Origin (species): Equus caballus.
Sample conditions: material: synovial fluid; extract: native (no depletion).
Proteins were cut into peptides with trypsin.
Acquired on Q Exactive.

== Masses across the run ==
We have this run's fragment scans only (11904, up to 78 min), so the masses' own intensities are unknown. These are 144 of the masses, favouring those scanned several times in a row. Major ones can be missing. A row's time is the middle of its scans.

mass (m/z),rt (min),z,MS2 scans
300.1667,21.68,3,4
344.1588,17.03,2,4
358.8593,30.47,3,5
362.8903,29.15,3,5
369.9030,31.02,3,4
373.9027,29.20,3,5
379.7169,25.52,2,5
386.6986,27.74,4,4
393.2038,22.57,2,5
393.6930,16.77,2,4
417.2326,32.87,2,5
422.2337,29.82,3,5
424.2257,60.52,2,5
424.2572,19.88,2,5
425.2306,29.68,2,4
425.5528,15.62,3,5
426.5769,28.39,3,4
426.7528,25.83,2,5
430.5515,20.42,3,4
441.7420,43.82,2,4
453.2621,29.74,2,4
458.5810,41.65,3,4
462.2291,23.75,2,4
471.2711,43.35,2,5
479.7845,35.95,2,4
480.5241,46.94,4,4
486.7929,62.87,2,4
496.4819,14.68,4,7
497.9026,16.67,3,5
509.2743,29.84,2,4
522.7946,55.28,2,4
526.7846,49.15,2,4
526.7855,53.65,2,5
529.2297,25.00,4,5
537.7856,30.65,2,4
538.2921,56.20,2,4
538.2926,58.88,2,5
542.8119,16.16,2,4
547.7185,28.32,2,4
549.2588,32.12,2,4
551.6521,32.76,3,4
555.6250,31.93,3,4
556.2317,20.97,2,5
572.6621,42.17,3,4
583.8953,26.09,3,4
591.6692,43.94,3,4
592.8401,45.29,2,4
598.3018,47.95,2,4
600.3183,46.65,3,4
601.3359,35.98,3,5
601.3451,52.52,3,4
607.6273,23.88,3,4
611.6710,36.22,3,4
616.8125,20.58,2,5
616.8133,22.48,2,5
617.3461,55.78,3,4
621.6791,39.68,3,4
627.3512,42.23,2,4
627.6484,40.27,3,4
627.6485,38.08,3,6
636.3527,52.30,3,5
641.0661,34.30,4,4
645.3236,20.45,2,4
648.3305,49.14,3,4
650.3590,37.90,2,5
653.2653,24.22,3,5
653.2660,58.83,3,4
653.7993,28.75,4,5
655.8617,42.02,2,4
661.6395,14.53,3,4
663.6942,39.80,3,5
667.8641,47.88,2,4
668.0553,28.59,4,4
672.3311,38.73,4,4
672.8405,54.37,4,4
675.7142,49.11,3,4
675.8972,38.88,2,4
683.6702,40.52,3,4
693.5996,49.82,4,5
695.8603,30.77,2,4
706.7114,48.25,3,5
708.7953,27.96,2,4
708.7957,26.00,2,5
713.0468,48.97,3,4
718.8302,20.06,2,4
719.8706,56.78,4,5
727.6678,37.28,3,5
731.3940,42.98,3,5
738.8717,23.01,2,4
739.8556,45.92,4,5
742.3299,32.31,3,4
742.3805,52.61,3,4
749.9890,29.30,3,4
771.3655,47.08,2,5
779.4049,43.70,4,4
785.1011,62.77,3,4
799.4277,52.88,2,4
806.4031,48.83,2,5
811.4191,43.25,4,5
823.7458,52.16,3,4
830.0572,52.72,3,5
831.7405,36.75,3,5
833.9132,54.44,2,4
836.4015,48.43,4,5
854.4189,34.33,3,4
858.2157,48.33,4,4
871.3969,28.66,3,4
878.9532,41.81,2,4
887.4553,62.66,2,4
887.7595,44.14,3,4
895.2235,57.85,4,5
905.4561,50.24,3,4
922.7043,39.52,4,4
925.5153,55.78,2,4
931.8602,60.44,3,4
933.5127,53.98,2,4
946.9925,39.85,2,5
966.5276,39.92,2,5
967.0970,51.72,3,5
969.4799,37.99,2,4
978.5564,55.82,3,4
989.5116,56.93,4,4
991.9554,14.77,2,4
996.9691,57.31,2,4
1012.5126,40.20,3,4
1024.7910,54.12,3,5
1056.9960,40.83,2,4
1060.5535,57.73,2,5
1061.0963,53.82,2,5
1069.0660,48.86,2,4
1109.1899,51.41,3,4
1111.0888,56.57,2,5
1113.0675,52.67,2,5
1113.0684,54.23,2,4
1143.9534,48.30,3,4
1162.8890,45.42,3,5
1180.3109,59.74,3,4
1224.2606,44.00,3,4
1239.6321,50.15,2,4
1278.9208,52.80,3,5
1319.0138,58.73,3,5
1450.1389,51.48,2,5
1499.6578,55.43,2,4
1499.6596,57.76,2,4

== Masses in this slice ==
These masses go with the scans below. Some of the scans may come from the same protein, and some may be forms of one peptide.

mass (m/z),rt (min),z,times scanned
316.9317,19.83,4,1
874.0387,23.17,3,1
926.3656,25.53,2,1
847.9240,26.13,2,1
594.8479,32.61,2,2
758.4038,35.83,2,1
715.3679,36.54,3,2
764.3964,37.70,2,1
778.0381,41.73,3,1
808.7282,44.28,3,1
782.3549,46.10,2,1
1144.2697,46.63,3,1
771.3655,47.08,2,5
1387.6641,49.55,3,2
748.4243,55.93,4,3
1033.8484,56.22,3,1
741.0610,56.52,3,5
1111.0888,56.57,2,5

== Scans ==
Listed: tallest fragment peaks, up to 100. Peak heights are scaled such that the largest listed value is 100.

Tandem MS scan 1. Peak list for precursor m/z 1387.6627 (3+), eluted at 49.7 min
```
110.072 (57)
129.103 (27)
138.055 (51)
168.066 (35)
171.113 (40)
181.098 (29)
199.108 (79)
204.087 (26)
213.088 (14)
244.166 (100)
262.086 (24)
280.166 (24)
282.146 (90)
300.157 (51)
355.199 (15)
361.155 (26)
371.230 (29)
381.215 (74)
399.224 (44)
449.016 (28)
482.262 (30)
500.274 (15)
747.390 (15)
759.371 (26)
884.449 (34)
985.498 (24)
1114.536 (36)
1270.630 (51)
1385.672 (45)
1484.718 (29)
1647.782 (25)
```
Candidate peptides:
  TPTVTC[Carbamidomethyl]VVVDVGHDFPDVQFNWYVDGVETHTATTEPK [90%]
Protein: Immunoglobulin heavy constant mu (IGHM, A0A5F5PLA4)
Explained peaks:
244.166: y2+
282.146: b3-H2O+
199.108: b2+
381.215: b4-H2O+
110.072: H immonium
1270.630: y12+
300.157: b3+
1385.672: y13+
399.224: b4+
171.113: a2+
1114.536: y10+
884.449: y8+
482.262: b5-H2O+
181.098: b2-H2O+
371.230: a4+
1484.718: y14+
129.103: y1-H2O+
361.155: internal-VTC[Carbamidomethyl]
759.371: b7+
1647.782: y15+
985.498: y9+
262.086: internal-TC[Carbamidomethyl]
355.199: y3-H2O+
500.274: b5+
747.390: y7+
213.088: internal-PD

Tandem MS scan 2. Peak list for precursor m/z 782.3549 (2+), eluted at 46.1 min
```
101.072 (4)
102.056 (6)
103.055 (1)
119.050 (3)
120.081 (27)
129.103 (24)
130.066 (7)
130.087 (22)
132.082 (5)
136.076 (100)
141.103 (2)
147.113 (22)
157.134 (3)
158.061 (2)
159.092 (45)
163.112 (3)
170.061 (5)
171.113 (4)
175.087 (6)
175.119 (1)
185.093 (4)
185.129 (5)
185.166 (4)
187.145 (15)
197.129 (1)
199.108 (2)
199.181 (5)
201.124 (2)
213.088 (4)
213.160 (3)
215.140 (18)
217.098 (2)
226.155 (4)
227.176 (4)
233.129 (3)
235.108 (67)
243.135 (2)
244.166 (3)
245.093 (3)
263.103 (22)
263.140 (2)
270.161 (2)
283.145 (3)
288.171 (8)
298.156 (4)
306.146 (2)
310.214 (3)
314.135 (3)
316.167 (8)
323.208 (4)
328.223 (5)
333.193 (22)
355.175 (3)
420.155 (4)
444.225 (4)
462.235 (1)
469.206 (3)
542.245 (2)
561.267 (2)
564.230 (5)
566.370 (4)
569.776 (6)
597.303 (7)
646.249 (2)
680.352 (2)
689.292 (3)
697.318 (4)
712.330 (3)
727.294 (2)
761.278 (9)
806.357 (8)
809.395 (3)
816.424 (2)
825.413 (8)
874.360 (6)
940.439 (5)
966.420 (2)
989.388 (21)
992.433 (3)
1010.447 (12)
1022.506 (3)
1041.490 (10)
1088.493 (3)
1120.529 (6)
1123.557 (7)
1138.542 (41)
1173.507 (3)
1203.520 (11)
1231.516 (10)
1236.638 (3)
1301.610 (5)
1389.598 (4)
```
Candidate peptides:
  DFYPTDIDIEWK, carrying a sodium ion in place of a proton (+21.982 Da) at an undetermined site [90%]
Protein: Immunoglobulin heavy constant mu (IGHM, A0A5F5PLA4)
Explained peaks:
136.076: Y immonium
235.108: a2+
159.092: W immonium
1138.542: y9+
120.081: F immonium
129.103: y1-H2O+
333.193: y2+
147.113: y1+
130.087: y1-NH3+
263.103: b2+
989.388: b8+
215.140: internal-IE-CO
1203.520: a10+
1041.490: y8+
1231.516: b10+
825.413: y6+
316.167: y2-NH3+
569.776: y9++
102.056: E immonium
1120.529: y9-H2O+
940.439: y7+
564.230: internal-PTDID[Cation:Na]
1301.610: y10+
171.113: internal-PT-CO
444.225: y3-H2O+
245.093: b2-H2O+
314.135: internal-PTD
712.330: y5+
199.108: internal-PT
243.135: internal-IE
561.267: y9-NH3++
462.235: y3+

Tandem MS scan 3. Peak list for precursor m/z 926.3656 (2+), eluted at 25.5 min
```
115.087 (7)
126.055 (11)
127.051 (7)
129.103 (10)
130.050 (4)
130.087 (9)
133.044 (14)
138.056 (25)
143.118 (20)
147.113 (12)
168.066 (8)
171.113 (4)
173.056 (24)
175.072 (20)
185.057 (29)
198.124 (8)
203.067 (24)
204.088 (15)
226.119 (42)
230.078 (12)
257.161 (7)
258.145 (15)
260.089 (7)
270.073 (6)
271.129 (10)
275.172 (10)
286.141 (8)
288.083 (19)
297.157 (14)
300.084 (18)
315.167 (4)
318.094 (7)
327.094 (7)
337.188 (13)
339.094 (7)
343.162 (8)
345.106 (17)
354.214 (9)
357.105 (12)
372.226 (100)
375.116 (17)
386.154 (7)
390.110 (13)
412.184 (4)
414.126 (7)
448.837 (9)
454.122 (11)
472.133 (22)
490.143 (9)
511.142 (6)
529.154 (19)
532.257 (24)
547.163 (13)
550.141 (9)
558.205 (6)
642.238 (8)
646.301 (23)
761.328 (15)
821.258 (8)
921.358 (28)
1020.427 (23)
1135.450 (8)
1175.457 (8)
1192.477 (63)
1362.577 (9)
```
Candidate peptides:
  DSDGDGIGDVC[Carbamidomethyl]DNC[Carbamidomethyl]PQK [99%]
Protein: Cartilage oligomeric matrix protein (COMP, F6U3D3)
Explained peaks:
372.226: y3+
1192.477: y10+
226.119: internal-PQ
185.057: b2-H2O+
921.358: y7+
173.056: internal-DG
203.067: b2+
532.257: y4+
1020.427: y8+
646.301: y5+
472.133: b5-H2O+
175.072: a2+
143.118: internal-GI-CO
529.154: b6-H2O+
288.083: internal-DGD
300.084: b3-H2O+
345.106: internal-DGDG
375.116: b4+
761.328: y6+
258.145: y2-NH3+
133.044: C(cam) immonium
547.163: b6+
390.110: internal-C[Carbamidomethyl]DN
230.078: internal-DN
357.105: b4-H2O+
147.113: y1+
129.103: y1-H2O+
275.172: y2+
130.087: y1-NH3+
354.214: y3-H2O+
490.143: b5+
550.141: internal-C[Carbamidomethyl]DNC[Carbamidomethyl]
1362.577: y12+
1175.457: y10-NH3+
1135.450: y9+
343.162: internal-GDGI
198.124: internal-PQ-CO
286.141: internal-DGI
642.238: b7-H2O+
318.094: b3+
386.154: internal-C[Carbamidomethyl]PQ
260.089: internal-SDG
257.161: y2-H2O+
171.113: internal-GI

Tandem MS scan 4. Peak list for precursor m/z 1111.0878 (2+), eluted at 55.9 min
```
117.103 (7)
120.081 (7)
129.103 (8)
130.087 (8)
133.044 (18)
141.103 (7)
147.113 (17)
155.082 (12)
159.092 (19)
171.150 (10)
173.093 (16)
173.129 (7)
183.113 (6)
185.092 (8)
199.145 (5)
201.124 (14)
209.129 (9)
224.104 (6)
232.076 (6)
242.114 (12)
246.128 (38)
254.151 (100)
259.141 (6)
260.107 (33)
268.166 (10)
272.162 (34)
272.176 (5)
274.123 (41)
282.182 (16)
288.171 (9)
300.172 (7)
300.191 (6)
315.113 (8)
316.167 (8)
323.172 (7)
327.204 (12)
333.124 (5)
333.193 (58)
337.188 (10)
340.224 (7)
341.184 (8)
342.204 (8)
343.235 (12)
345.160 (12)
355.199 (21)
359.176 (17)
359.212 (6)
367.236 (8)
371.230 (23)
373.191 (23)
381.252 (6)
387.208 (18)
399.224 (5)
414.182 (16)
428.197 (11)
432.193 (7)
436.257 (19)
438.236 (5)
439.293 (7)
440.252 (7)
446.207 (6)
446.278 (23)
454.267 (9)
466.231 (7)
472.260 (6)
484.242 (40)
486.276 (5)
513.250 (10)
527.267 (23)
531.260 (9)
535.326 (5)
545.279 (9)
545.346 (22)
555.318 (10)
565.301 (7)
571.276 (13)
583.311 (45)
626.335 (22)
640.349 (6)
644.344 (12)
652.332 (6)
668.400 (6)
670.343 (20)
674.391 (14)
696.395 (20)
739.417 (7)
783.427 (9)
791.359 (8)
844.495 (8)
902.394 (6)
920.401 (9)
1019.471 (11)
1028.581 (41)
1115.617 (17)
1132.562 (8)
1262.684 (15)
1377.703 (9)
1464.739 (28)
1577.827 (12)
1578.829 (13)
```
Candidate peptides:
  ATVVC[Carbamidomethyl]LISDFSPSGLEVIWK [99%]
Protein: Immmunoglobulin lambda light chain variable region (IGL, A0A0A1E6K4)
Explained peaks:
254.151: b3-H2O+
333.193: y2+
583.311: internal-PSGLEV
1028.581: y9+
484.242: internal-PSGLE
272.162: b3+
1464.739: y13+
371.230: b4+
446.278: y3+
373.191: internal-VC[Carbamidomethyl]L
545.346: y4+
626.335: b6-H2O+
355.199: internal-PSGL
159.092: W immonium
387.208: internal-C[Carbamidomethyl]LI
133.044: C(cam) immonium
1115.617: y10+
147.113: y1+
359.176: internal-VVC[Carbamidomethyl]
173.093: b2+
282.182: internal-TVV-H2O
1262.684: y11+
674.391: y5+
1578.829: y14+ M+1
242.114: internal-PSG
1577.827: y14+
155.082: b2-H2O+
644.344: b6+
343.235: a4+
513.250: b5-H2O+
531.260: b5+
1377.703: y12+
129.103: y1-H2O+
316.167: y2-NH3+
130.087: y1-NH3+
844.495: y7+
342.204: internal-LEV
120.081: F immonium
739.417: b7-H2O+
224.104: internal-PSG-H2O
300.191: internal-TVV
472.260: internal-VVC[Carbamidomethyl]L
486.276: internal-VC[Carbamidomethyl]LI
399.224: internal-GLEV

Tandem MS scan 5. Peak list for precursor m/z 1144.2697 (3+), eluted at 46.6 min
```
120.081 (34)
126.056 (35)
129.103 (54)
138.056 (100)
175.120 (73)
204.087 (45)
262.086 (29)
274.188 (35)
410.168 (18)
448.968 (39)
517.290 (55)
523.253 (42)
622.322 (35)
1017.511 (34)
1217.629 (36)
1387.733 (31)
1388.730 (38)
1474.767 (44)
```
Candidate peptides: unidentified

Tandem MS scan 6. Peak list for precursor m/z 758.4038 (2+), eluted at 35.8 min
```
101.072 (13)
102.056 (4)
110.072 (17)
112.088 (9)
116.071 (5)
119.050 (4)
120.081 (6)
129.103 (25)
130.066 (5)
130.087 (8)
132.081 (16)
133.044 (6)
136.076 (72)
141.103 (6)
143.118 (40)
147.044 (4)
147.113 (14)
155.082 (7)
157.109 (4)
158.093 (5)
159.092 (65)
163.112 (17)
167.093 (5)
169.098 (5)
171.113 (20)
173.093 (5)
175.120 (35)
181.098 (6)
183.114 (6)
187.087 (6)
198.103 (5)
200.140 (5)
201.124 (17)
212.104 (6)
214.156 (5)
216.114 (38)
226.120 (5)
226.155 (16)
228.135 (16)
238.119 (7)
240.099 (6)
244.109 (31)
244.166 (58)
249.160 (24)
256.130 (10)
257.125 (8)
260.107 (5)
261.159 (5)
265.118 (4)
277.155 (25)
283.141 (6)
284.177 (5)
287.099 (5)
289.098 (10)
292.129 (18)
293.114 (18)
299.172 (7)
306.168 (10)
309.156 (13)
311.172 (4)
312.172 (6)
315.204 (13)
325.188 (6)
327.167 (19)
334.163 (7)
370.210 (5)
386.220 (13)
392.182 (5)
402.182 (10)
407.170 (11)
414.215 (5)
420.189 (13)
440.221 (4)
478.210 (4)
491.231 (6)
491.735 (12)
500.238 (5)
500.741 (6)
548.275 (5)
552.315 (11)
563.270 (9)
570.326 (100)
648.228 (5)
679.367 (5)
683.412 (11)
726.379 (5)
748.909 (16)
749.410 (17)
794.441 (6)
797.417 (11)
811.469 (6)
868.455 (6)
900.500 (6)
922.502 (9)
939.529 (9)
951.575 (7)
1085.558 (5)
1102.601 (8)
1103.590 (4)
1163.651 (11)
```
Candidate peptides:
  AVGWYQQIPGTAPK [99%]
Protein: a variant or close relative of Immmunoglobulin lambda light chain variable region (IGL, A0A0A1E6K4)
Explained peaks:
570.326: y6+
136.076: Y immonium
159.092: W immonium
244.166: y2+
143.118: a2+
129.103: y1-H2O+
171.113: b2+
327.167: internal-PGTA
226.155: y2-H2O+
228.135: b3+
147.113: y1+
315.204: y3+
386.220: a4+
420.189: internal-YQQ
101.072: Q immonium
552.315: y6-H2O+
683.412: y7+
407.170: internal-GWY
256.130: internal-PGT
922.502: y9-NH3+
939.529: y9+
1102.601: y10+
130.087: y1-NH3+
238.119: internal-PGT-H2O
811.469: y8+
794.441: y8-NH3+
414.215: b4+
1085.558: y10-NH3+
200.140: a3+
370.210: internal-QQI
478.210: internal-WYQ

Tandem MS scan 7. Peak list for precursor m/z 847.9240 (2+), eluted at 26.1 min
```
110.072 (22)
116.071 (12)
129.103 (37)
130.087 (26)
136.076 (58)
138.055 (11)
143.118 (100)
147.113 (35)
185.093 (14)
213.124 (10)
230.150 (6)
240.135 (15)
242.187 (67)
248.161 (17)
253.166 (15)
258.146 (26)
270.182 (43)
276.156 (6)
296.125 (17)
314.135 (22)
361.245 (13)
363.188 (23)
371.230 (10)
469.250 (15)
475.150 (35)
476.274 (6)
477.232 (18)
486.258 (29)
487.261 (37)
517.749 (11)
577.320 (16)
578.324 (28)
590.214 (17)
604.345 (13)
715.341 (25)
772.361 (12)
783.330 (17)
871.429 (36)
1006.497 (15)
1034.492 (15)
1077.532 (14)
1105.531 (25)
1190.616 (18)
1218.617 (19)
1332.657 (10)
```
Candidate peptides:
  LRSE[Carbamidomethyl]GDGVYALNSEK [40%]
  LRSEGD[Carbamidomethyl]GVYALNSEK [30%]
Protein: Haptoglobin (LOC100067869, F6XWM5), if the peptide is right
Explained peaks for the first candidate:
136.076: Y immonium
129.103: y1-H2O+
871.429: b8+
147.113: y1+
130.087: y1-NH3+
258.146: y2-H2O+
715.341: b6+
1105.531: b10+
363.188: y3+
1218.617: b11+
1190.616: a11+
477.232: y4+
1034.492: b9+
1006.497: a9+
253.166: b2-NH3+
1077.532: y10-H2O+
772.361: b7+
517.749: b9++
1332.657: b12+
276.156: y2+

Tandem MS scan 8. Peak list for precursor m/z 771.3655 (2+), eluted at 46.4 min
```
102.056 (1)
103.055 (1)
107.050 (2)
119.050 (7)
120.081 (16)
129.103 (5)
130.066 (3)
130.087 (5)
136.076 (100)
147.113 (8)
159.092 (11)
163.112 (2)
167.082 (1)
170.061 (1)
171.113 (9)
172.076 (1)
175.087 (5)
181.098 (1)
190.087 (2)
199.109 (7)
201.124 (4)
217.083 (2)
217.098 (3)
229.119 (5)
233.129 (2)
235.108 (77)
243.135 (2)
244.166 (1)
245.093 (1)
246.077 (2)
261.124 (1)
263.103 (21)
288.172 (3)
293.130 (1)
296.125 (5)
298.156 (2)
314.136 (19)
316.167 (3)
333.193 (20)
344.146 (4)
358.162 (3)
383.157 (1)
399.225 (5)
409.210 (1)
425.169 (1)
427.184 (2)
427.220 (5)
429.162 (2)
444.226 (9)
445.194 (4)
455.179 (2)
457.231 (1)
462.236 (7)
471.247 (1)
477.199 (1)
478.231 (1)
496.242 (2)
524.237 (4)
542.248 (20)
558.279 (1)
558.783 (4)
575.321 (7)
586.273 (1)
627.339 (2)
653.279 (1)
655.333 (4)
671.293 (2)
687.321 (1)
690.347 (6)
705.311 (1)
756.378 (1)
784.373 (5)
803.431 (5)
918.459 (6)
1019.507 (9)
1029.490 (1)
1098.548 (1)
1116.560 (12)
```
Against scan 2, this peptide measures about 21.98 Da lighter. Recurring here: that scan's b2+, y1+, y2+ and y3+. Moved by the same mass: scan 2's y5+ to 690.347, y6+ to 803.431, y7+ to 918.459, y8+ to 1019.507, y9+ to 1116.560.
Candidate peptides:
  DFYPTDIDIEWK [99%]
Protein: Immunoglobulin heavy constant mu (IGHM, A0A5F5PLA4)
Explained peaks:
136.076: Y immonium
235.108: a2+
263.103: b2+
542.248: internal-PTDID
333.193: y2+
314.136: internal-PTD
120.081: F immonium
1116.560: y9+
159.092: W immonium
171.113: internal-PT-CO
1019.507: y8+
444.226: y3-H2O+
147.113: y1+
199.109: internal-PT
575.321: y4+
462.236: y3+
918.459: y7+
690.347: y5+
129.103: y1-H2O+
803.431: y6+
296.125: internal-PTD-H2O
229.119: internal-DI
427.220: internal-PTDI
130.087: y1-NH3+
558.783: y9++
201.124: internal-DI-CO
655.333: internal-PTDIDI
344.146: internal-DID
445.194: internal-TDID
358.162: internal-DIE
316.167: y2-NH3+
217.083: internal-TD
233.129: internal-YP-CO
243.135: internal-IE
102.056: E immonium
181.098: internal-PT-H2O
471.247: internal-IDIE
261.124: internal-YP
245.093: b2-H2O+
1098.548: y9-H2O+
457.231: internal-DIDI
477.199: internal-YPTD

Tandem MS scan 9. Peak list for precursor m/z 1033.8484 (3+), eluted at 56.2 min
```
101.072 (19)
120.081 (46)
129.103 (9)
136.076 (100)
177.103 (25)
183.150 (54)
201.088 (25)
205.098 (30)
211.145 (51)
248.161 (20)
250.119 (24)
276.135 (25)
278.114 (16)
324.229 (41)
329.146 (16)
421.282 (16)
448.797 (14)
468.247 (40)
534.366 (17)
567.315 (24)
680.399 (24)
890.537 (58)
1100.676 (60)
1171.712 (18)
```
Candidate peptides:
  GFAEQFMYEYSINYGQAPLPLLVGYTK [90%]
Protein: Vitamin D-binding protein (GC, F6T0P6)
Explained peaks:
136.076: Y immonium
1100.676: y10+
890.537: y8+
183.150: internal-PL-CO
211.145: internal-PL
120.081: F immonium
324.229: internal-LPL
468.247: y4+
205.098: b2+
201.088: internal-AE
177.103: a2+
276.135: b3+
680.399: y6+
250.119: internal-NY-CO
567.315: y5+
248.161: y2+
101.072: Q immonium
1171.712: y11+
534.366: internal-PLPLL
329.146: internal-AEQ
278.114: internal-NY
421.282: internal-PLPL
129.103: y1-H2O+

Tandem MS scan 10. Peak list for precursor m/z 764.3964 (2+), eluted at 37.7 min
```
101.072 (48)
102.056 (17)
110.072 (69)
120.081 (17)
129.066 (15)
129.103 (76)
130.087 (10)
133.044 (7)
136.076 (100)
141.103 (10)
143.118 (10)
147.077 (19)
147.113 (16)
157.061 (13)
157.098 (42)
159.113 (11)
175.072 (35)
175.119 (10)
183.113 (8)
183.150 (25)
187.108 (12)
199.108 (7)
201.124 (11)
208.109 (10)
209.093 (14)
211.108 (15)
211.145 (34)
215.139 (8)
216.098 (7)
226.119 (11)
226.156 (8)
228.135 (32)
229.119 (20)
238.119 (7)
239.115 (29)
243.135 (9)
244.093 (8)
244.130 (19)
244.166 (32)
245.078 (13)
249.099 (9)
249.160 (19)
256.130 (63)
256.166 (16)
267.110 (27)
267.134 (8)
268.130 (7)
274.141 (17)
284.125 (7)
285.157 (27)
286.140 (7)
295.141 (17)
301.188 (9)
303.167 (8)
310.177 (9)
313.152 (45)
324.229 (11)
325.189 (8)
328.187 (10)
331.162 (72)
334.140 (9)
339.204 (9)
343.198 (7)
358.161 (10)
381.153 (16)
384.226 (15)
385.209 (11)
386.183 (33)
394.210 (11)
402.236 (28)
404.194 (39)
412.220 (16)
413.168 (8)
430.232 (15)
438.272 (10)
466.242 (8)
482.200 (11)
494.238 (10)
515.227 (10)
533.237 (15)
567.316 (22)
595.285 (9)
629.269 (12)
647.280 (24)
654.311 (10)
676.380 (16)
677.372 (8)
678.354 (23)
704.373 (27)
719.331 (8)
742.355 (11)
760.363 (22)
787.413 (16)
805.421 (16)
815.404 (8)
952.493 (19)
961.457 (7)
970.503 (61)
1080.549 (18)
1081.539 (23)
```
Candidate peptides:
  SSVGVQPILNEHTF [99%]
Protein: Haptoglobin (LOC100067869, F6XWM5)
Explained peaks:
331.162: b4+
110.072: H immonium
256.130: b3-H2O+
970.503: y8+
101.072: Q immonium
313.152: b4-H2O+
404.194: y3+
175.072: b2+
386.183: y3-H2O+
402.236: a5+
704.373: internal-PILNEH
285.157: internal-GVQ
647.280: y5+
1081.539: y9-NH3+
760.363: y6+
567.316: internal-PILNE
147.077: a2+
952.493: y8-H2O+
244.130: internal-SVG
1080.549: y9-H2O+
120.081: F immonium
102.056: E immonium
274.141: b3+
381.153: internal-NEH
412.220: b5-H2O+
256.166: internal-VGV
533.237: y4+
384.226: internal-VGVQ
430.232: b5+
157.061: b2-H2O+
629.269: y5-H2O+
226.119: internal-SVG-H2O
324.229: internal-PIL
742.355: y6-H2O+
482.200: internal-NEHT
515.227: y4-H2O+
494.238: internal-LNEH
438.272: internal-VQPI
339.204: internal-QPI
325.189: internal-VQP
267.134: y2+
303.167: a4+
343.198: internal-SVGV

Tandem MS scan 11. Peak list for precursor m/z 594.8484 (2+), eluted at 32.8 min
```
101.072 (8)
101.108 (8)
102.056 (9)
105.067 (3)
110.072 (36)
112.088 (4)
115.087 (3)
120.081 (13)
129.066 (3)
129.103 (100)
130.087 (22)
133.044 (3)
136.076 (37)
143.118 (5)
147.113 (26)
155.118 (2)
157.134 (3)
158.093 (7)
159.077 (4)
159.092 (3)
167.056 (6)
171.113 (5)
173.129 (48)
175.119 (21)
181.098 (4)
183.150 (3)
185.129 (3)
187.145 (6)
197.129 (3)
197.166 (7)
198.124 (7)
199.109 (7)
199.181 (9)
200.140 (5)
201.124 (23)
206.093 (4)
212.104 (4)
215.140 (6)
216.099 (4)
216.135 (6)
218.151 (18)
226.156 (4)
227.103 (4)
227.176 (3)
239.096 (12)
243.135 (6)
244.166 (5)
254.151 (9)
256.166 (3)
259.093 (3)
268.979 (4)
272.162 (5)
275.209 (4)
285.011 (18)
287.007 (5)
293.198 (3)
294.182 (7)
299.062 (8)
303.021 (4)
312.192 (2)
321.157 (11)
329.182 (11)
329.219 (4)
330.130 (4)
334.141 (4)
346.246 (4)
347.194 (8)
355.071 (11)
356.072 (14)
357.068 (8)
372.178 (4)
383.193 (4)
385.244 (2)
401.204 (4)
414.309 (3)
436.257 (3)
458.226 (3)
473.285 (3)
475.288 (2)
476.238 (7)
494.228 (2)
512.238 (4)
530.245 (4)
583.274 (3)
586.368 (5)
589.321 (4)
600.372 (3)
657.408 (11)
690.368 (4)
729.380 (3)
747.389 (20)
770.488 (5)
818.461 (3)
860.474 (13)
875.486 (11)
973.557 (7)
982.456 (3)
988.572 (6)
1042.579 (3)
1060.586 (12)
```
Candidate peptides:
  KSLLGTLEEAK [99%]
Protein: Clusterin (CLU, Q29482)
Explained peaks:
129.103: y1-H2O+
147.113: y1+
201.124: y2-NH3+
130.087: y1-NH3+
747.389: y7+
218.151: y2+
860.474: y8+
1060.586: y10+
329.182: y3-H2O+
254.151: internal-LGT-H2O
102.056: E immonium
347.194: y3+
101.108: a1+
476.238: y4+
973.557: y9+
199.109: b2-NH3+
198.124: b2-H2O+
216.135: b2+
272.162: internal-LGT
200.140: y2-H2O+
690.368: y6+
329.219: b3+
589.321: y5+
372.178: internal-LEE
330.130: internal-EEA
401.204: internal-GTLE
729.380: y7-H2O+
458.226: y4-H2O+
1042.579: b10+
600.372: b6+
312.192: b3-NH3+
385.244: internal-LLGT

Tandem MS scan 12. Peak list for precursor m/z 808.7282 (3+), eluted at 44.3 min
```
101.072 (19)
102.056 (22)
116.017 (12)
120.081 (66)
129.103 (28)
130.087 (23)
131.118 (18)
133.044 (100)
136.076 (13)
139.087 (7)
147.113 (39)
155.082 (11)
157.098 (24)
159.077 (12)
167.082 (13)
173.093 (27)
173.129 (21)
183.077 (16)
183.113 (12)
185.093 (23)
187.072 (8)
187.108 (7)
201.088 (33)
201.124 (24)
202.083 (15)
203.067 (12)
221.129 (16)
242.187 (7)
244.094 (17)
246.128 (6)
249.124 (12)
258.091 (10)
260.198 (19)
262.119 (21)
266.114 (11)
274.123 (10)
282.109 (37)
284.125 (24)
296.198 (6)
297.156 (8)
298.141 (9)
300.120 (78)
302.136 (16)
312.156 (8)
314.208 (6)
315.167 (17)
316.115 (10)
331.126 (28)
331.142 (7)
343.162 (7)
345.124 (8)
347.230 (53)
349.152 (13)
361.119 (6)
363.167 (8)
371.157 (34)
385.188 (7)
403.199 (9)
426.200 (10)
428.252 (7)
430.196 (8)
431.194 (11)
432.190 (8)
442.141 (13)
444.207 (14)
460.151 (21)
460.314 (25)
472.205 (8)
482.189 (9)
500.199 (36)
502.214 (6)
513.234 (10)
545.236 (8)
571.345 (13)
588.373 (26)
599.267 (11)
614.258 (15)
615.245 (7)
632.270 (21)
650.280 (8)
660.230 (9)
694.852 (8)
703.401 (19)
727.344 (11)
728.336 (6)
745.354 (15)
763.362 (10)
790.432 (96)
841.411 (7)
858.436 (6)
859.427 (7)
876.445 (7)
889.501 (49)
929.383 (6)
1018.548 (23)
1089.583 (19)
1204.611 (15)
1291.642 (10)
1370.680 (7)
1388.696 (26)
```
Candidate peptides:
  EATFNSLLC[Carbamidomethyl]PSDAEVSDQLSLK [99%]
Protein: Alpha-2-macroglobulin (A2M, F6RI47)
Explained peaks:
133.044: C(cam) immonium
790.432: y7+
300.120: internal-PSD
120.081: F immonium
347.230: y3+
889.501: y8+
147.113: y1+
282.109: internal-PSD-H2O
500.199: internal-PSDAE
371.157: internal-PSDA
201.088: b2+
129.103: y1-H2O+
331.126: internal-SDQ
173.093: a2+
1388.696: y13+
588.373: y5+
460.314: y4+
201.124: internal-SL
157.098: internal-PS-CO
284.125: b3-H2O+
185.093: internal-PS
1018.548: y9+
130.087: y1-NH3+
102.056: a1+
460.151: internal-C[Carbamidomethyl]PSD
262.119: internal-FN
632.270: b6-H2O+
173.129: internal-SL-CO
703.401: y6+
1089.583: y10+
101.072: Q immonium
260.198: y2+
244.094: internal-DQ
315.167: internal-NSL
221.129: internal-TF-CO
183.077: b2-H2O+
302.136: b3+
202.083: internal-NS
1204.611: y11+
745.354: b7-H2O+
444.207: internal-SDQL
571.345: y5-NH3+
167.082: internal-PS-H2O
349.152: internal-FNS
159.077: internal-DA-CO
183.113: internal-SL-H2O
203.067: internal-SD
249.124: internal-TF
599.267: internal-PSDAEV
431.194: b4-H2O+
274.123: internal-LC[Carbamidomethyl]
763.362: b7+
1291.642: y12+
316.115: internal-DAE
258.091: internal-C[Carbamidomethyl]P
297.156: internal-NSL-H2O
545.236: b5-H2O+
430.196: internal-VSDQ
650.280: b6+
363.167: internal-TFN
694.852: y13++
187.072: internal-DA
345.124: internal-C[Carbamidomethyl]PS
859.427: b8-NH3+
331.142: internal-FNS-H2O
242.187: y2-H2O+
428.252: internal-NSLL
1370.680: y13-H2O+
876.445: b8+
187.108: internal-VS
858.436: b8-H2O+
296.198: internal-SLL-H2O
314.208: internal-SLL
246.128: internal-LC[Carbamidomethyl]-CO

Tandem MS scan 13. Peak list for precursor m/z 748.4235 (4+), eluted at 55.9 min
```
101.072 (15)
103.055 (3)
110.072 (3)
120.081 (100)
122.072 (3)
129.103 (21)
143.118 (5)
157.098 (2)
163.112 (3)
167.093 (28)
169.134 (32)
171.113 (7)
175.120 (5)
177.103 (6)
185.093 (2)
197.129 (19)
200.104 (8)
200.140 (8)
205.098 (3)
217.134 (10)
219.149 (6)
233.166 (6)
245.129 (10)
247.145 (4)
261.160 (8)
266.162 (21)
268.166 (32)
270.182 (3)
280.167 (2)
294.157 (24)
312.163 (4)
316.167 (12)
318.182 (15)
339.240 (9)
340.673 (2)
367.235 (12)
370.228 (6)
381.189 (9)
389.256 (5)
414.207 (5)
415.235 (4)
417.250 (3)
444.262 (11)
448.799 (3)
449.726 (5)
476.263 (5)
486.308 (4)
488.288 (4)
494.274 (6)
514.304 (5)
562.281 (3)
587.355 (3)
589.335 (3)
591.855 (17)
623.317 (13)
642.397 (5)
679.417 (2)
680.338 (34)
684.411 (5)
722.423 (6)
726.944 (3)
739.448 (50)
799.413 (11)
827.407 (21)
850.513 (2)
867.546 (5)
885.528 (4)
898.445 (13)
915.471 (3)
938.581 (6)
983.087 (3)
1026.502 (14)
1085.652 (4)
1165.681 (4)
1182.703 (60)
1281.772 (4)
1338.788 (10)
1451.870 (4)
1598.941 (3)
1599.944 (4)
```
Candidate peptides:
  [Carbamidomethyl]-HVSLEGFAQPVAVFLGVPFAKPPLGSLR [55%]
  H[Carbamidomethyl]VSLEGFAQPVAVFLGVPFAKPPLGSLR [20%]
Protein: a variant or close relative of Carboxylic ester hydrolase (LOC100050685, A0A9L0SFT5), if the peptide is right
Explained peaks for the first candidate:
120.081: F immonium
1182.703: y11+
739.448: y7+
680.338: b6+
169.134: internal-PV-CO
268.166: internal-PVA
167.093: a1+
294.157: b2+
827.407: b7+
266.162: a2+
129.103: internal-GV-CO
197.129: internal-PV
591.855: y11++
318.182: internal-AVF
101.072: Q immonium
1026.502: b9+
898.445: b8+
623.317: b5+
367.235: internal-PVAV
316.167: internal-PFA
799.413: a7+
444.262: internal-PFAK
217.134: internal-PF-CO
245.129: internal-PF
1338.788: y13+
381.189: b3+
200.140: internal-AK
200.104: internal-AQ
261.160: internal-FL
171.113: internal-VA
722.423: y7-NH3+
233.166: internal-FL-CO
938.581: y9+
219.149: internal-VF-CO
494.274: b4+
370.228: y7++
177.103: internal-GF-CO
642.397: y6+
476.263: b4-H2O+
175.120: y1+
867.546: y8+
514.304: internal-PVAVF
449.726: b8++
143.118: internal-VA-CO
414.207: b7++
1599.944: y15+ M+1
1451.870: y14+
247.145: internal-VF
1085.652: y10+
1281.772: y12+
1165.681: y11-NH3+
312.163: b5++
415.235: y4-NH3+
1598.941: y15+
983.087: y19++
417.250: internal-VAVF
270.182: internal-VAV
562.281: b10++
205.098: internal-GF
110.072: H immonium
850.513: y8-NH3+
340.673: b6++
157.098: internal-GV

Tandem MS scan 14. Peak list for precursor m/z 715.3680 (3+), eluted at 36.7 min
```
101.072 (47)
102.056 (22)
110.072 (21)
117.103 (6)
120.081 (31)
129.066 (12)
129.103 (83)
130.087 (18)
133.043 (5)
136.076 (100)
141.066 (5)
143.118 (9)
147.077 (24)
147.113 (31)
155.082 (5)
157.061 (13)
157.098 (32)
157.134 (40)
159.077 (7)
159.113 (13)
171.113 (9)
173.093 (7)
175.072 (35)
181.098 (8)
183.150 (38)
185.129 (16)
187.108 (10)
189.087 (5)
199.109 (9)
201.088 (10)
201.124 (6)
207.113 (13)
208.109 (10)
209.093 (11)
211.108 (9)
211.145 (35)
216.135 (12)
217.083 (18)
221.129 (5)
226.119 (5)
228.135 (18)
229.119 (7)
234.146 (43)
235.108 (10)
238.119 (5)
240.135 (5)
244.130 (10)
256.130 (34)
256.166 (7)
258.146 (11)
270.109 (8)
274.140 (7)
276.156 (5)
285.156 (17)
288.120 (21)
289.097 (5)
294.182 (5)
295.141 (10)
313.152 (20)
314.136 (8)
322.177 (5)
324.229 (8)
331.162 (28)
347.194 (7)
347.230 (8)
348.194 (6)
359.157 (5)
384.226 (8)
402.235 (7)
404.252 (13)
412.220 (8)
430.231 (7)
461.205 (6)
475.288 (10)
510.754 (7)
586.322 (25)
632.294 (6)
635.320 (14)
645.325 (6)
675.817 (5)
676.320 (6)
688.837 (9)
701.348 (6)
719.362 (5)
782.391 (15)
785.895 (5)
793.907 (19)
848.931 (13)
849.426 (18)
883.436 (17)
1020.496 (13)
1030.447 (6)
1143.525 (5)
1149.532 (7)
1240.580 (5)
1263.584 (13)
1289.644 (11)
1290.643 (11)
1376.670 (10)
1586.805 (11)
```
Relative to scan 10, this peptide measures about 616.30 Da heavier. Recurring here: that scan's b2+, b3+, b4+ and b5+. Moved by the same mass: that scan's y2+ to 883.436 (y8+ here), y3+ to 1020.496 (y9+ here), y4+ to 1149.532 (y10+ here), y5+ to 1263.584 (y11+ here), y6+ to 1376.670 (y12+ here).
Candidate peptides:
  SSVGVQPILNEHTFC[Carbamidomethyl]AGLSK [99%]
Protein: Haptoglobin (LOC100067869, F6XWM5)
Explained peaks:
129.103: y1-H2O+
101.072: Q immonium
234.146: y2+
175.072: b2+
256.130: b3-H2O+
147.113: y1+
120.081: F immonium
331.162: b4+
147.077: a2+
102.056: E immonium
110.072: H immonium
313.152: b4-H2O+
793.907: y14++
849.426: y15-NH3++
130.087: y1-NH3+
883.436: y8+
285.156: internal-GVQ
782.391: y7+
635.320: y6+
157.061: b2-H2O+
404.252: y4+
1020.496: y9+
848.931: y15-H2O++
1263.584: y11+
216.135: y2-H2O+
1586.805: y14+
258.146: internal-GLS
1376.670: y12+
475.288: y5+
244.130: internal-SVG
688.837: y12++
384.226: internal-VGVQ
347.230: y3+
324.229: internal-PIL
412.220: b5-H2O+
274.140: b3+
402.235: a5+
256.166: internal-VGV
1149.532: y10+
430.231: b5+
510.754: y9++
632.294: y11++
226.119: internal-SVG-H2O
240.135: internal-GLS-H2O
133.043: C(cam) immonium
289.097: internal-C[Carbamidomethyl]AG

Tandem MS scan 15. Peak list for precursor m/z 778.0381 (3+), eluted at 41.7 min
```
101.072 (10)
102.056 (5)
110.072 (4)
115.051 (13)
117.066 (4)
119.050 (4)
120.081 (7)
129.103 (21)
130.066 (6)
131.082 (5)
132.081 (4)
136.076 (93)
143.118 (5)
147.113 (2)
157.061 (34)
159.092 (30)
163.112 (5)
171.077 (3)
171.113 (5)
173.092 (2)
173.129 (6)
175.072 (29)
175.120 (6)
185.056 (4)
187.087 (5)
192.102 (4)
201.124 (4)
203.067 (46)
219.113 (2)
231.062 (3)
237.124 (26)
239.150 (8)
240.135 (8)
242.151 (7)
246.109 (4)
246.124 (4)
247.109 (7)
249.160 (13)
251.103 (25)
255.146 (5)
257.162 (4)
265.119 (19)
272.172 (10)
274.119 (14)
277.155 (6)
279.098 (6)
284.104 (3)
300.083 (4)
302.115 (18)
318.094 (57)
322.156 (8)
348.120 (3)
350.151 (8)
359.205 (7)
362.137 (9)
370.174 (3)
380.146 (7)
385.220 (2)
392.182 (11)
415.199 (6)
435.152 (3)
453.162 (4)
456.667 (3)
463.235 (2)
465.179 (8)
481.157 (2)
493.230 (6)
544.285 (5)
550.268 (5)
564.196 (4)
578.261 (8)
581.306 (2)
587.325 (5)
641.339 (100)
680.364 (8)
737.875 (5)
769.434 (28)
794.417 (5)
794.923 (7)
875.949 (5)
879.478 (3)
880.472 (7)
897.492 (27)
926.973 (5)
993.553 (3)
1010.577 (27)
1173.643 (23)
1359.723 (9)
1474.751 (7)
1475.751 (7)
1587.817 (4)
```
Candidate peptides:
  SDDYTYLDWYLQKPGQSPR [99%]
Protein: Ig-like domain-containing protein (A0A3Q2GTT0)
Explained peaks:
641.339: y6+
136.076: Y immonium
318.094: b3+
203.067: b2+
159.092: W immonium
175.072: a2+
769.434: y7+
1010.577: y9+
897.492: y8+
237.124: internal-YT-CO
251.103: internal-DY-CO
1173.643: y10+
265.119: internal-YT
302.115: internal-DW
274.119: internal-DW-CO
249.160: internal-YL-CO
392.182: internal-YLD
101.072: Q immonium
272.172: y2+
362.137: internal-DYT-H2O
1359.723: y11+
680.364: y11++
465.179: internal-DWY
578.261: internal-YLDW
322.156: internal-WY-CO
350.151: internal-WY
880.472: y8-NH3+
1475.751: y12+ M+1
1474.751: y12+
794.923: y13++ M+1
359.205: y3+
247.109: internal-YT-H2O
380.146: internal-DYT
242.151: internal-LQ
279.098: internal-DY
277.155: internal-YL
175.120: y1+
493.230: internal-TYLD
415.199: internal-LDW
255.146: y2-NH3+
794.417: y13++
737.875: y12++
587.325: y10++
544.285: y5+
875.949: y14++
300.083: b3-H2O+
564.196: b5-H2O+
185.056: b2-H2O+
453.162: a4+
257.162: internal-QK
370.174: internal-PGQS
231.062: internal-DD
993.553: y9-NH3+
879.478: y8-H2O+
463.235: internal-WYL
385.220: y7++
481.157: b4+

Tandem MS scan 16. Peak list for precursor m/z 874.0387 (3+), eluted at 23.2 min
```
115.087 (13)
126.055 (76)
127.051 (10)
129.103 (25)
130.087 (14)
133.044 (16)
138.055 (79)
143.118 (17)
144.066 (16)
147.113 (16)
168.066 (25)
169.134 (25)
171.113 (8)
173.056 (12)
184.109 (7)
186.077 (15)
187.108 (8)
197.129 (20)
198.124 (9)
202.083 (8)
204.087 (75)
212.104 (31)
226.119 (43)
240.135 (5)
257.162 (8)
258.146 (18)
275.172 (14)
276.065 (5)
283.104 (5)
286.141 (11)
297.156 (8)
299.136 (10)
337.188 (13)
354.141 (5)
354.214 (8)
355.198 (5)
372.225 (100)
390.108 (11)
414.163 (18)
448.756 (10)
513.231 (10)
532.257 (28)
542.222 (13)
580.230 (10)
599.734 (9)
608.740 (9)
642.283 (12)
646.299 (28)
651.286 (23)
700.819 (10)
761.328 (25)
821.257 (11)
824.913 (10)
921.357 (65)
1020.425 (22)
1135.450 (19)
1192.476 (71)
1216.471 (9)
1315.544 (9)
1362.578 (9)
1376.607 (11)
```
Against scan 3, the neutral mass is about 768.38 Da heavier. The peaks in common include scan 3's y4+, y5+, y6+, y7+, y8+, y9+, y10+ and y12+. Shifted by that mass: that scan's b6+ to 1315.544 (b13+ here).
Candidate peptides:
  VPNSDQKDSDGDGIGDVC[Carbamidomethyl]DNC[Carbamidomethyl]PQK [99%]
Protein: Cartilage oligomeric matrix protein (COMP, F6U3D3)
Explained peaks:
372.225: y3+
1192.476: y10+
921.357: y7+
226.119: internal-PQ
212.104: internal-PN
646.299: y5+
532.257: y4+
129.103: y1-H2O+
169.134: a2+
761.328: y6+
1020.425: y8+
197.129: b2+
1135.450: y9+
258.146: y2-NH3+
414.163: internal-PNSD
143.118: internal-GI-CO
147.113: y1+
133.044: C(cam) immonium
130.087: y1-NH3+
275.172: y2+
542.222: internal-PNSDQ
173.056: internal-DG
286.141: internal-DGI
390.108: internal-C[Carbamidomethyl]DN
513.231: b5+
299.136: internal-PNS
1315.544: b13+
198.124: internal-PQ-CO
1362.578: y12+
354.214: y3-H2O+
171.113: internal-GI
257.162: y2-H2O+
202.083: internal-NS
184.109: internal-PN-CO
276.065: internal-C[Carbamidomethyl]D
355.198: y3-NH3+

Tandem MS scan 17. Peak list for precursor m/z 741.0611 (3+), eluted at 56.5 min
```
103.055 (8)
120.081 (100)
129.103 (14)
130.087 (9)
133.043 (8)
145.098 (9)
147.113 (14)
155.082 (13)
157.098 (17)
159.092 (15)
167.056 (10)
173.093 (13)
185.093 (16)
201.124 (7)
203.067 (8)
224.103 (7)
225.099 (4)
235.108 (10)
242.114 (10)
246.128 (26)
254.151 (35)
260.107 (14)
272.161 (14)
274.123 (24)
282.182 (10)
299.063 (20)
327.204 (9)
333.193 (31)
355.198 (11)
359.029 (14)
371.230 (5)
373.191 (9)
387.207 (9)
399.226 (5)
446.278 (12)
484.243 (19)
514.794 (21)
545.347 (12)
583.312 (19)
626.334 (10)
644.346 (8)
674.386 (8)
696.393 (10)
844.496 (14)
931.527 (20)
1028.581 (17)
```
The same neutral mass as scan 4, in a different charge state. Shared peaks include that scan's b6+, y1+, y2+, y3+, y4+, y5+, y7+ and y9+.
Candidate peptides:
  ATVVC[Carbamidomethyl]LISDFSPSGLEVIWK [99%]
Protein: Immmunoglobulin lambda light chain variable region (IGL, A0A0A1E6K4)
Explained peaks:
120.081: F immonium
254.151: b3-H2O+
333.193: y2+
246.128: internal-C[Carbamidomethyl]L-CO
274.123: internal-C[Carbamidomethyl]L
514.794: y9++
931.527: y8+
583.312: internal-PSGLEV
484.243: internal-PSGLE
157.098: internal-SP-CO
1028.581: y9+
185.093: internal-SP
159.092: W immonium
260.107: internal-VC[Carbamidomethyl]
272.161: b3+
844.496: y7+
147.113: y1+
129.103: y1-H2O+
173.093: b2+
155.082: b2-H2O+
446.278: y3+
545.347: y4+
355.198: internal-PSGL
242.114: internal-PSG
626.334: b6-H2O+
235.108: internal-FS
373.191: internal-VC[Carbamidomethyl]L
387.207: internal-C[Carbamidomethyl]LI
145.098: a2+
130.087: y1-NH3+
644.346: b6+
203.067: internal-SD
133.043: C(cam) immonium
674.386: y5+
201.124: internal-TV
224.103: internal-PSG-H2O
371.230: b4+
399.226: internal-GLEV

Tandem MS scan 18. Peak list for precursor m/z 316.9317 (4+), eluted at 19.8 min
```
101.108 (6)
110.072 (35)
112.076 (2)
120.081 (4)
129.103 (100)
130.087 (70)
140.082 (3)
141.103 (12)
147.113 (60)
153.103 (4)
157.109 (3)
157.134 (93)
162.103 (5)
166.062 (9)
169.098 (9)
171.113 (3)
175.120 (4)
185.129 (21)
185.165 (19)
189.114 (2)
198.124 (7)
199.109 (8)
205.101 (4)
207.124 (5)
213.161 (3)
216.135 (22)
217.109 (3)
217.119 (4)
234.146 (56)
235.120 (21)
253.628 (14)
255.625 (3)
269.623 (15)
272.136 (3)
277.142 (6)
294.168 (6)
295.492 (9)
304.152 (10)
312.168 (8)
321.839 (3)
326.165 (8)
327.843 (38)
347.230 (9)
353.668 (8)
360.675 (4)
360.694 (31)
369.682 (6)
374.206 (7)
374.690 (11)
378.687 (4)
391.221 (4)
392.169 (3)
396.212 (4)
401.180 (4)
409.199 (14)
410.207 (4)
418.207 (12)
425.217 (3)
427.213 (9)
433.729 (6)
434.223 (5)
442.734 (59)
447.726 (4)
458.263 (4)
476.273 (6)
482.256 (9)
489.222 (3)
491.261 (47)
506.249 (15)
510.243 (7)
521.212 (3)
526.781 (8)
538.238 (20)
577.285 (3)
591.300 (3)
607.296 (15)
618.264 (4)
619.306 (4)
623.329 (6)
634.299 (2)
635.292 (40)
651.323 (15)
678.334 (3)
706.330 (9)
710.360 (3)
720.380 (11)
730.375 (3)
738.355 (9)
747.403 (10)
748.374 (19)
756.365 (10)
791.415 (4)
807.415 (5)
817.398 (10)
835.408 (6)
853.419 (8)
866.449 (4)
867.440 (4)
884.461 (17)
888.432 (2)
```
Candidate peptides:
  VLAPHRDELSK [99%]
Protein: Immunoglobulin heavy constant mu (IGHM, A0A5F5PLA4)
Explained peaks:
129.103: y1-H2O+
157.134: internal-LA-CO
130.087: y1-NH3+
147.113: y1+
442.734: y7++
234.146: y2+
491.261: y8++
635.292: internal-PHRDE
327.843: y8+++
110.072: H immonium
216.135: y2-H2O+
185.129: internal-LA
235.120: internal-PH
538.238: internal-HRDE
748.374: internal-PHRDEL
185.165: a2+
884.461: y7+
506.249: internal-PHRD
409.199: internal-HRD
141.103: internal-AP-CO
747.403: y6+
347.230: y3+
295.492: y7+++
169.098: internal-AP
482.256: y8-H2O++
526.781: y9++
374.206: y6++
476.273: y4+
433.729: y7-H2O++
101.108: K immonium
294.168: internal-HR
207.124: internal-PH-CO
434.223: y7-NH3++
401.180: internal-RDE
866.449: y7-H2O+
867.440: y7-NH3+
217.119: y2-NH3+
391.221: internal-PHR
458.263: y4-H2O+
591.300: y5+
272.136: internal-RD
730.375: y6-NH3+
213.161: b2+

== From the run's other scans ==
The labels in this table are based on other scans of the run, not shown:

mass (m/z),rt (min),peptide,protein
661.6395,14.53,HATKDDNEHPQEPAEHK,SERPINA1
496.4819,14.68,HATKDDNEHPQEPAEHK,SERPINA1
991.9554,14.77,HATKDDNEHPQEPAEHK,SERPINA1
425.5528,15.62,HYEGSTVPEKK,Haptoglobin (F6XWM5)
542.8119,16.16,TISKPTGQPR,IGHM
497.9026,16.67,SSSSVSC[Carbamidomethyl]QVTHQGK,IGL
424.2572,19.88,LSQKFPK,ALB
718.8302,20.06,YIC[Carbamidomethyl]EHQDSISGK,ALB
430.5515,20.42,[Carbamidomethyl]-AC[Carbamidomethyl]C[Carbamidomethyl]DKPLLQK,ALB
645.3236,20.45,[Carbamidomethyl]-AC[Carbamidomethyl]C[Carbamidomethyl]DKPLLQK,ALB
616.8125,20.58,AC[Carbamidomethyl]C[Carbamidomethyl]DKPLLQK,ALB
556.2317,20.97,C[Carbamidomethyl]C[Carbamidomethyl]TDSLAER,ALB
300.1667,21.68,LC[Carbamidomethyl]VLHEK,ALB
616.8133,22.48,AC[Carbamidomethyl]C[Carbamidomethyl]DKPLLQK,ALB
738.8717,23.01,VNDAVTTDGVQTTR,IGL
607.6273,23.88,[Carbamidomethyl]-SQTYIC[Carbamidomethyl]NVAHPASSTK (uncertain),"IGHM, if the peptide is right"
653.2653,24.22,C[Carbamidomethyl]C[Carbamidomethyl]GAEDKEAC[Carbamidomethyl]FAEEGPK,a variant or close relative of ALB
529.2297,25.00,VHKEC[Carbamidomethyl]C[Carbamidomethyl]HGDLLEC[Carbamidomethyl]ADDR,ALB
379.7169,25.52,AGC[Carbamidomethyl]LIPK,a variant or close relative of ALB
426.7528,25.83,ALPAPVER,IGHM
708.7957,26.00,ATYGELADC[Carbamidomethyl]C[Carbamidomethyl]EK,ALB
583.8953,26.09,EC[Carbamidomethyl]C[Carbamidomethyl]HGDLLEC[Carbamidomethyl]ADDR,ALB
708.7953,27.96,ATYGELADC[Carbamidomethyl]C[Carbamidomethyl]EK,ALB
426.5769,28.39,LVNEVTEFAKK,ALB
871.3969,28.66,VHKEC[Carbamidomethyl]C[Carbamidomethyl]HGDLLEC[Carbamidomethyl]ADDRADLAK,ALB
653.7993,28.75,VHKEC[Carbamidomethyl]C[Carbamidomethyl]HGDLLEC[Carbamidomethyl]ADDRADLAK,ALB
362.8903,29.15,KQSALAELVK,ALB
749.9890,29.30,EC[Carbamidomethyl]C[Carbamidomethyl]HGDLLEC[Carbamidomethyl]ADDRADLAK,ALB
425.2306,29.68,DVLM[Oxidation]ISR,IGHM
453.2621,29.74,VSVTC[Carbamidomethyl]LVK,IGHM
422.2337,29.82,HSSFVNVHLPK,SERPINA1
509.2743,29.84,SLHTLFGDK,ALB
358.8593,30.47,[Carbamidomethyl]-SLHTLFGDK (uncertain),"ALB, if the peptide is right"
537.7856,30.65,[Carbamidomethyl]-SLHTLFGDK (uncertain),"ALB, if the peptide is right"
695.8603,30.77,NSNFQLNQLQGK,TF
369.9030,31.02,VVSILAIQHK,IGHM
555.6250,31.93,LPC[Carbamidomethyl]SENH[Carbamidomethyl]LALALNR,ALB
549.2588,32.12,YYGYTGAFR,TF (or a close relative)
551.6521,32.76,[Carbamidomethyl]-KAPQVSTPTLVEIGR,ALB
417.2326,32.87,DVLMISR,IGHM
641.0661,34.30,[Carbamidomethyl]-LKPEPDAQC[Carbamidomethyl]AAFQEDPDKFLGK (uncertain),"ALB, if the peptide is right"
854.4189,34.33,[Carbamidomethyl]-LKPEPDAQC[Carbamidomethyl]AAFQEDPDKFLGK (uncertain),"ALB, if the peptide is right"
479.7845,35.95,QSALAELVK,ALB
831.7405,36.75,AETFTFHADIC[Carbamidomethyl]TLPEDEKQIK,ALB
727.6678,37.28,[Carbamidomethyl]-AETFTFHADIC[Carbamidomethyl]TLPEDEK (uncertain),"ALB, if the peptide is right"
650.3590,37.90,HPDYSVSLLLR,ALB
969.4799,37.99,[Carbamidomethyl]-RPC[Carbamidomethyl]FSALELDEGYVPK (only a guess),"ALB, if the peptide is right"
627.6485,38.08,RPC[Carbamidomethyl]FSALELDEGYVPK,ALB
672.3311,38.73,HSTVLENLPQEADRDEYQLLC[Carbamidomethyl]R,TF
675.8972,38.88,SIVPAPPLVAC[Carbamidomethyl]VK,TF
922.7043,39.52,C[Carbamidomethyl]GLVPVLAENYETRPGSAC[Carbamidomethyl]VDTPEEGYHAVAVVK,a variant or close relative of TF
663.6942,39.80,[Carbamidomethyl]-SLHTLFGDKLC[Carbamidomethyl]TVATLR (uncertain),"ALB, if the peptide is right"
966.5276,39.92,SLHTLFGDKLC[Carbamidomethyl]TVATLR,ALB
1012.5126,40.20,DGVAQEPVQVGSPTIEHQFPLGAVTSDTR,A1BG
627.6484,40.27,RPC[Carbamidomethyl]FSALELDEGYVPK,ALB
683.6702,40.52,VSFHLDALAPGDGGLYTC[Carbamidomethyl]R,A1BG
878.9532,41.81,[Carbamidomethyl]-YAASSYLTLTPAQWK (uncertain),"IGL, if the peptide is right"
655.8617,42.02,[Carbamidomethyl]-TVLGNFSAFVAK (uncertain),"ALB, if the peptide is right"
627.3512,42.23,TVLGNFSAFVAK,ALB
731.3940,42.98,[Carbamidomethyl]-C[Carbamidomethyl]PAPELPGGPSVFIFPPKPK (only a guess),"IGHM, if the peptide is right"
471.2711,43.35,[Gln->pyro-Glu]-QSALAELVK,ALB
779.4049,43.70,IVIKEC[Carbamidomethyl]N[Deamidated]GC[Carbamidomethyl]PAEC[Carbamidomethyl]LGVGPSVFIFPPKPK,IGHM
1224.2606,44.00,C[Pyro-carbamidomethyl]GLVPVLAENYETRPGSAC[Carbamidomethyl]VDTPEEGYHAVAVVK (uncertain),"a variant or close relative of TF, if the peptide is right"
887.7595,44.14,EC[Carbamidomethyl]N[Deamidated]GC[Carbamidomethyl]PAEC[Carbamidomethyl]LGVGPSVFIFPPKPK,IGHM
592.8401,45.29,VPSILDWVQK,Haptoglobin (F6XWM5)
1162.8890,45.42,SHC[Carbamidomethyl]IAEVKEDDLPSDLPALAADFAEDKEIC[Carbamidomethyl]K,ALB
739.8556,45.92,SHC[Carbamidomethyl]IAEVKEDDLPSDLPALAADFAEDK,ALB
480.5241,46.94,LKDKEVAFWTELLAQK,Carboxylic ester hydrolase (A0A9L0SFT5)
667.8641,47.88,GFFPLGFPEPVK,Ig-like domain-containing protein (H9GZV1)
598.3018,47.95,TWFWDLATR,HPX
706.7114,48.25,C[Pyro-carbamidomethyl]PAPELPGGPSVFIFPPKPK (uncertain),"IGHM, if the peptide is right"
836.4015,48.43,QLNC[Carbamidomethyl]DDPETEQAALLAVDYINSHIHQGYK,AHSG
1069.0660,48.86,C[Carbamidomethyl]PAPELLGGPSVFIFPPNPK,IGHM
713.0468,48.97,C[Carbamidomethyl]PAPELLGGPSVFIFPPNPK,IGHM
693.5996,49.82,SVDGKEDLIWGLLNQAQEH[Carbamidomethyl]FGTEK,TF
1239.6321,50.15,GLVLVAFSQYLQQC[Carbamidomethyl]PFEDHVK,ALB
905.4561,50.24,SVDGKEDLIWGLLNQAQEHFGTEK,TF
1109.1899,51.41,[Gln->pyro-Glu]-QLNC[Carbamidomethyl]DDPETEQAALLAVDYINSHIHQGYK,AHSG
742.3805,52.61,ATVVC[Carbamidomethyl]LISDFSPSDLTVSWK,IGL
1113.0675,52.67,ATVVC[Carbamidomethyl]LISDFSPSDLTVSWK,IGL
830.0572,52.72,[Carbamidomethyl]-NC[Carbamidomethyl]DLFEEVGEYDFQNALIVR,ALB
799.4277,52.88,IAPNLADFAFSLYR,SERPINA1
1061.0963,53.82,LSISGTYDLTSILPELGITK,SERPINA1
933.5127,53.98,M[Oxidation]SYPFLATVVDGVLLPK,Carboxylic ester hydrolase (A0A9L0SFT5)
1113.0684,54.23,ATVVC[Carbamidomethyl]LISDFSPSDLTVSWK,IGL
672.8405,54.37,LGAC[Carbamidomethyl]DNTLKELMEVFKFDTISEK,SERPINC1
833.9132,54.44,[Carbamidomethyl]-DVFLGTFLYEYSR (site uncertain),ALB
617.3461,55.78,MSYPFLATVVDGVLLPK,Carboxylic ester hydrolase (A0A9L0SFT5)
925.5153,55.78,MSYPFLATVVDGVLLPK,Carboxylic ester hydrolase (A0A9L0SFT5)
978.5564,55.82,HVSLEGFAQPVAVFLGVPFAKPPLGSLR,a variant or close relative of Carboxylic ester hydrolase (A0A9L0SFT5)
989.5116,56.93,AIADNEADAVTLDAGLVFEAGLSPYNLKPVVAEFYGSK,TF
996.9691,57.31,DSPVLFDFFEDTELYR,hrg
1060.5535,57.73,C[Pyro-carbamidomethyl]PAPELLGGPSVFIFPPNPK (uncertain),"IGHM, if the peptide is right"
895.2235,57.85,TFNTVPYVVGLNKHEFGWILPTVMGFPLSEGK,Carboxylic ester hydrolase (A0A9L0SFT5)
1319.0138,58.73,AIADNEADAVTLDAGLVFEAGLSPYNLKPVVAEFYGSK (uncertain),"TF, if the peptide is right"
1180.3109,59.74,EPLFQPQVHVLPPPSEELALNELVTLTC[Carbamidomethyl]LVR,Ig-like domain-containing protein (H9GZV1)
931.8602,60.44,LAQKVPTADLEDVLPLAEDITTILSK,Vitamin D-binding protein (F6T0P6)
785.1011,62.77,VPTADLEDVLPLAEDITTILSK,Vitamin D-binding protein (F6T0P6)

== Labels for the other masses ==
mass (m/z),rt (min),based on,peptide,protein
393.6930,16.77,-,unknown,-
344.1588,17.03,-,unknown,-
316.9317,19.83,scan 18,VLAPHRDELSK,IGHM
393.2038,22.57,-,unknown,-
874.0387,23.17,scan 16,VPNSDQKDSDGDGIGDVC[Carbamidomethyl]DNC[Carbamidomethyl]PQK,COMP
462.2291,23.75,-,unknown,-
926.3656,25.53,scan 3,DSDGDGIGDVC[Carbamidomethyl]DNC[Carbamidomethyl]PQK,COMP
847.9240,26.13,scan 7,LRSE[Carbamidomethyl]GDGVYALNSEK (only a guess),"Haptoglobin (F6XWM5), if the peptide is right"
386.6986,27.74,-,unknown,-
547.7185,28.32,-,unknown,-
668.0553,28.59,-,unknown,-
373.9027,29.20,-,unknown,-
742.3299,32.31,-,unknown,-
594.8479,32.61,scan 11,KSLLGTLEEAK,CLU
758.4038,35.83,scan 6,AVGWYQQIPGTAPK,a variant or close relative of IGL
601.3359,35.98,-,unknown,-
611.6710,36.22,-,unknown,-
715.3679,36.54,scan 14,SSVGVQPILNEHTFC[Carbamidomethyl]AGLSK,Haptoglobin (F6XWM5)
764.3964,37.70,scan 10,SSVGVQPILNEHTF,Haptoglobin (F6XWM5)
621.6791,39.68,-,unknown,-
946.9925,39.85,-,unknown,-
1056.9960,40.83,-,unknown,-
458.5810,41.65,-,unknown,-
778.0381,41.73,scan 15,SDDYTYLDWYLQKPGQSPR,Ig-like domain-containing protein (A0A3Q2GTT0)
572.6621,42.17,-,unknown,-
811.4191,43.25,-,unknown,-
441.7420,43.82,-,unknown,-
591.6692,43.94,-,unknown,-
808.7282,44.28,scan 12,EATFNSLLC[Carbamidomethyl]PSDAEVSDQLSLK,A2M
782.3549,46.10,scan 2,DFYPTDIDIEWK with a sodium ion in place of a proton (+21.982 Da) (unlocalised),IGHM
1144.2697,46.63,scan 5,unknown,-
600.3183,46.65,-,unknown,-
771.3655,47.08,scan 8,DFYPTDIDIEWK,IGHM
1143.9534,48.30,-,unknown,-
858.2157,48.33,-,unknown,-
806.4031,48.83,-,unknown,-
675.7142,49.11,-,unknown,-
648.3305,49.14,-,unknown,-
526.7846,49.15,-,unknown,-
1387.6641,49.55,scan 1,TPTVTC[Carbamidomethyl]VVVDVGHDFPDVQFNWYVDGVETHTATTEPK,IGHM
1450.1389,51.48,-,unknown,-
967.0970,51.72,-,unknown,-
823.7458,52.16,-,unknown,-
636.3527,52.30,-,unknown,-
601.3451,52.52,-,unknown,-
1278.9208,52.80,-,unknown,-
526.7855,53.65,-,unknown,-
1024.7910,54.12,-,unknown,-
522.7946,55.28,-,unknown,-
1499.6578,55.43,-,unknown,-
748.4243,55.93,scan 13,[Carbamidomethyl]-HVSLEGFAQPVAVFLGVPFAKPPLGSLR (uncertain),"a variant or close relative of Carboxylic ester hydrolase (A0A9L0SFT5), if the peptide is right"
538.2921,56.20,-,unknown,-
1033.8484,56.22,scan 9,GFAEQFMYEYSINYGQAPLPLLVGYTK,Vitamin D-binding protein (F6T0P6)
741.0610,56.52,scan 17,ATVVC[Carbamidomethyl]LISDFSPSGLEVIWK,IGL
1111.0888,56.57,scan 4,ATVVC[Carbamidomethyl]LISDFSPSGLEVIWK,IGL
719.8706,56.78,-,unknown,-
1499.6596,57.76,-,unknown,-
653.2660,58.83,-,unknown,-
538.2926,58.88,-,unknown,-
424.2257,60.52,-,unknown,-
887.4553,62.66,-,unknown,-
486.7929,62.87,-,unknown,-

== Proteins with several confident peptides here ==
- Scans 1, 2, 8 and 18: 3 peptides of Immunoglobulin heavy constant mu (IGHM, A0A5F5PLA4). These scans cover residues 263-299, 357-367 and 378-389 of its 525 residues.
- Scans 3 and 16: 2 peptides of Cartilage oligomeric matrix protein (COMP, F6U3D3). These scans cover residues 394-417 of its 761 residues.
- Scans 4, 6 and 17: 2 peptides of Immmunoglobulin lambda light chain variable region (IGL, A0A0A1E6K4) or of its close relatives.
- Scans 10 and 14: 2 peptides of Haptoglobin (LOC100067869, F6XWM5). These scans cover residues 286-305 of its 366 residues. Scan 7 may belong here too.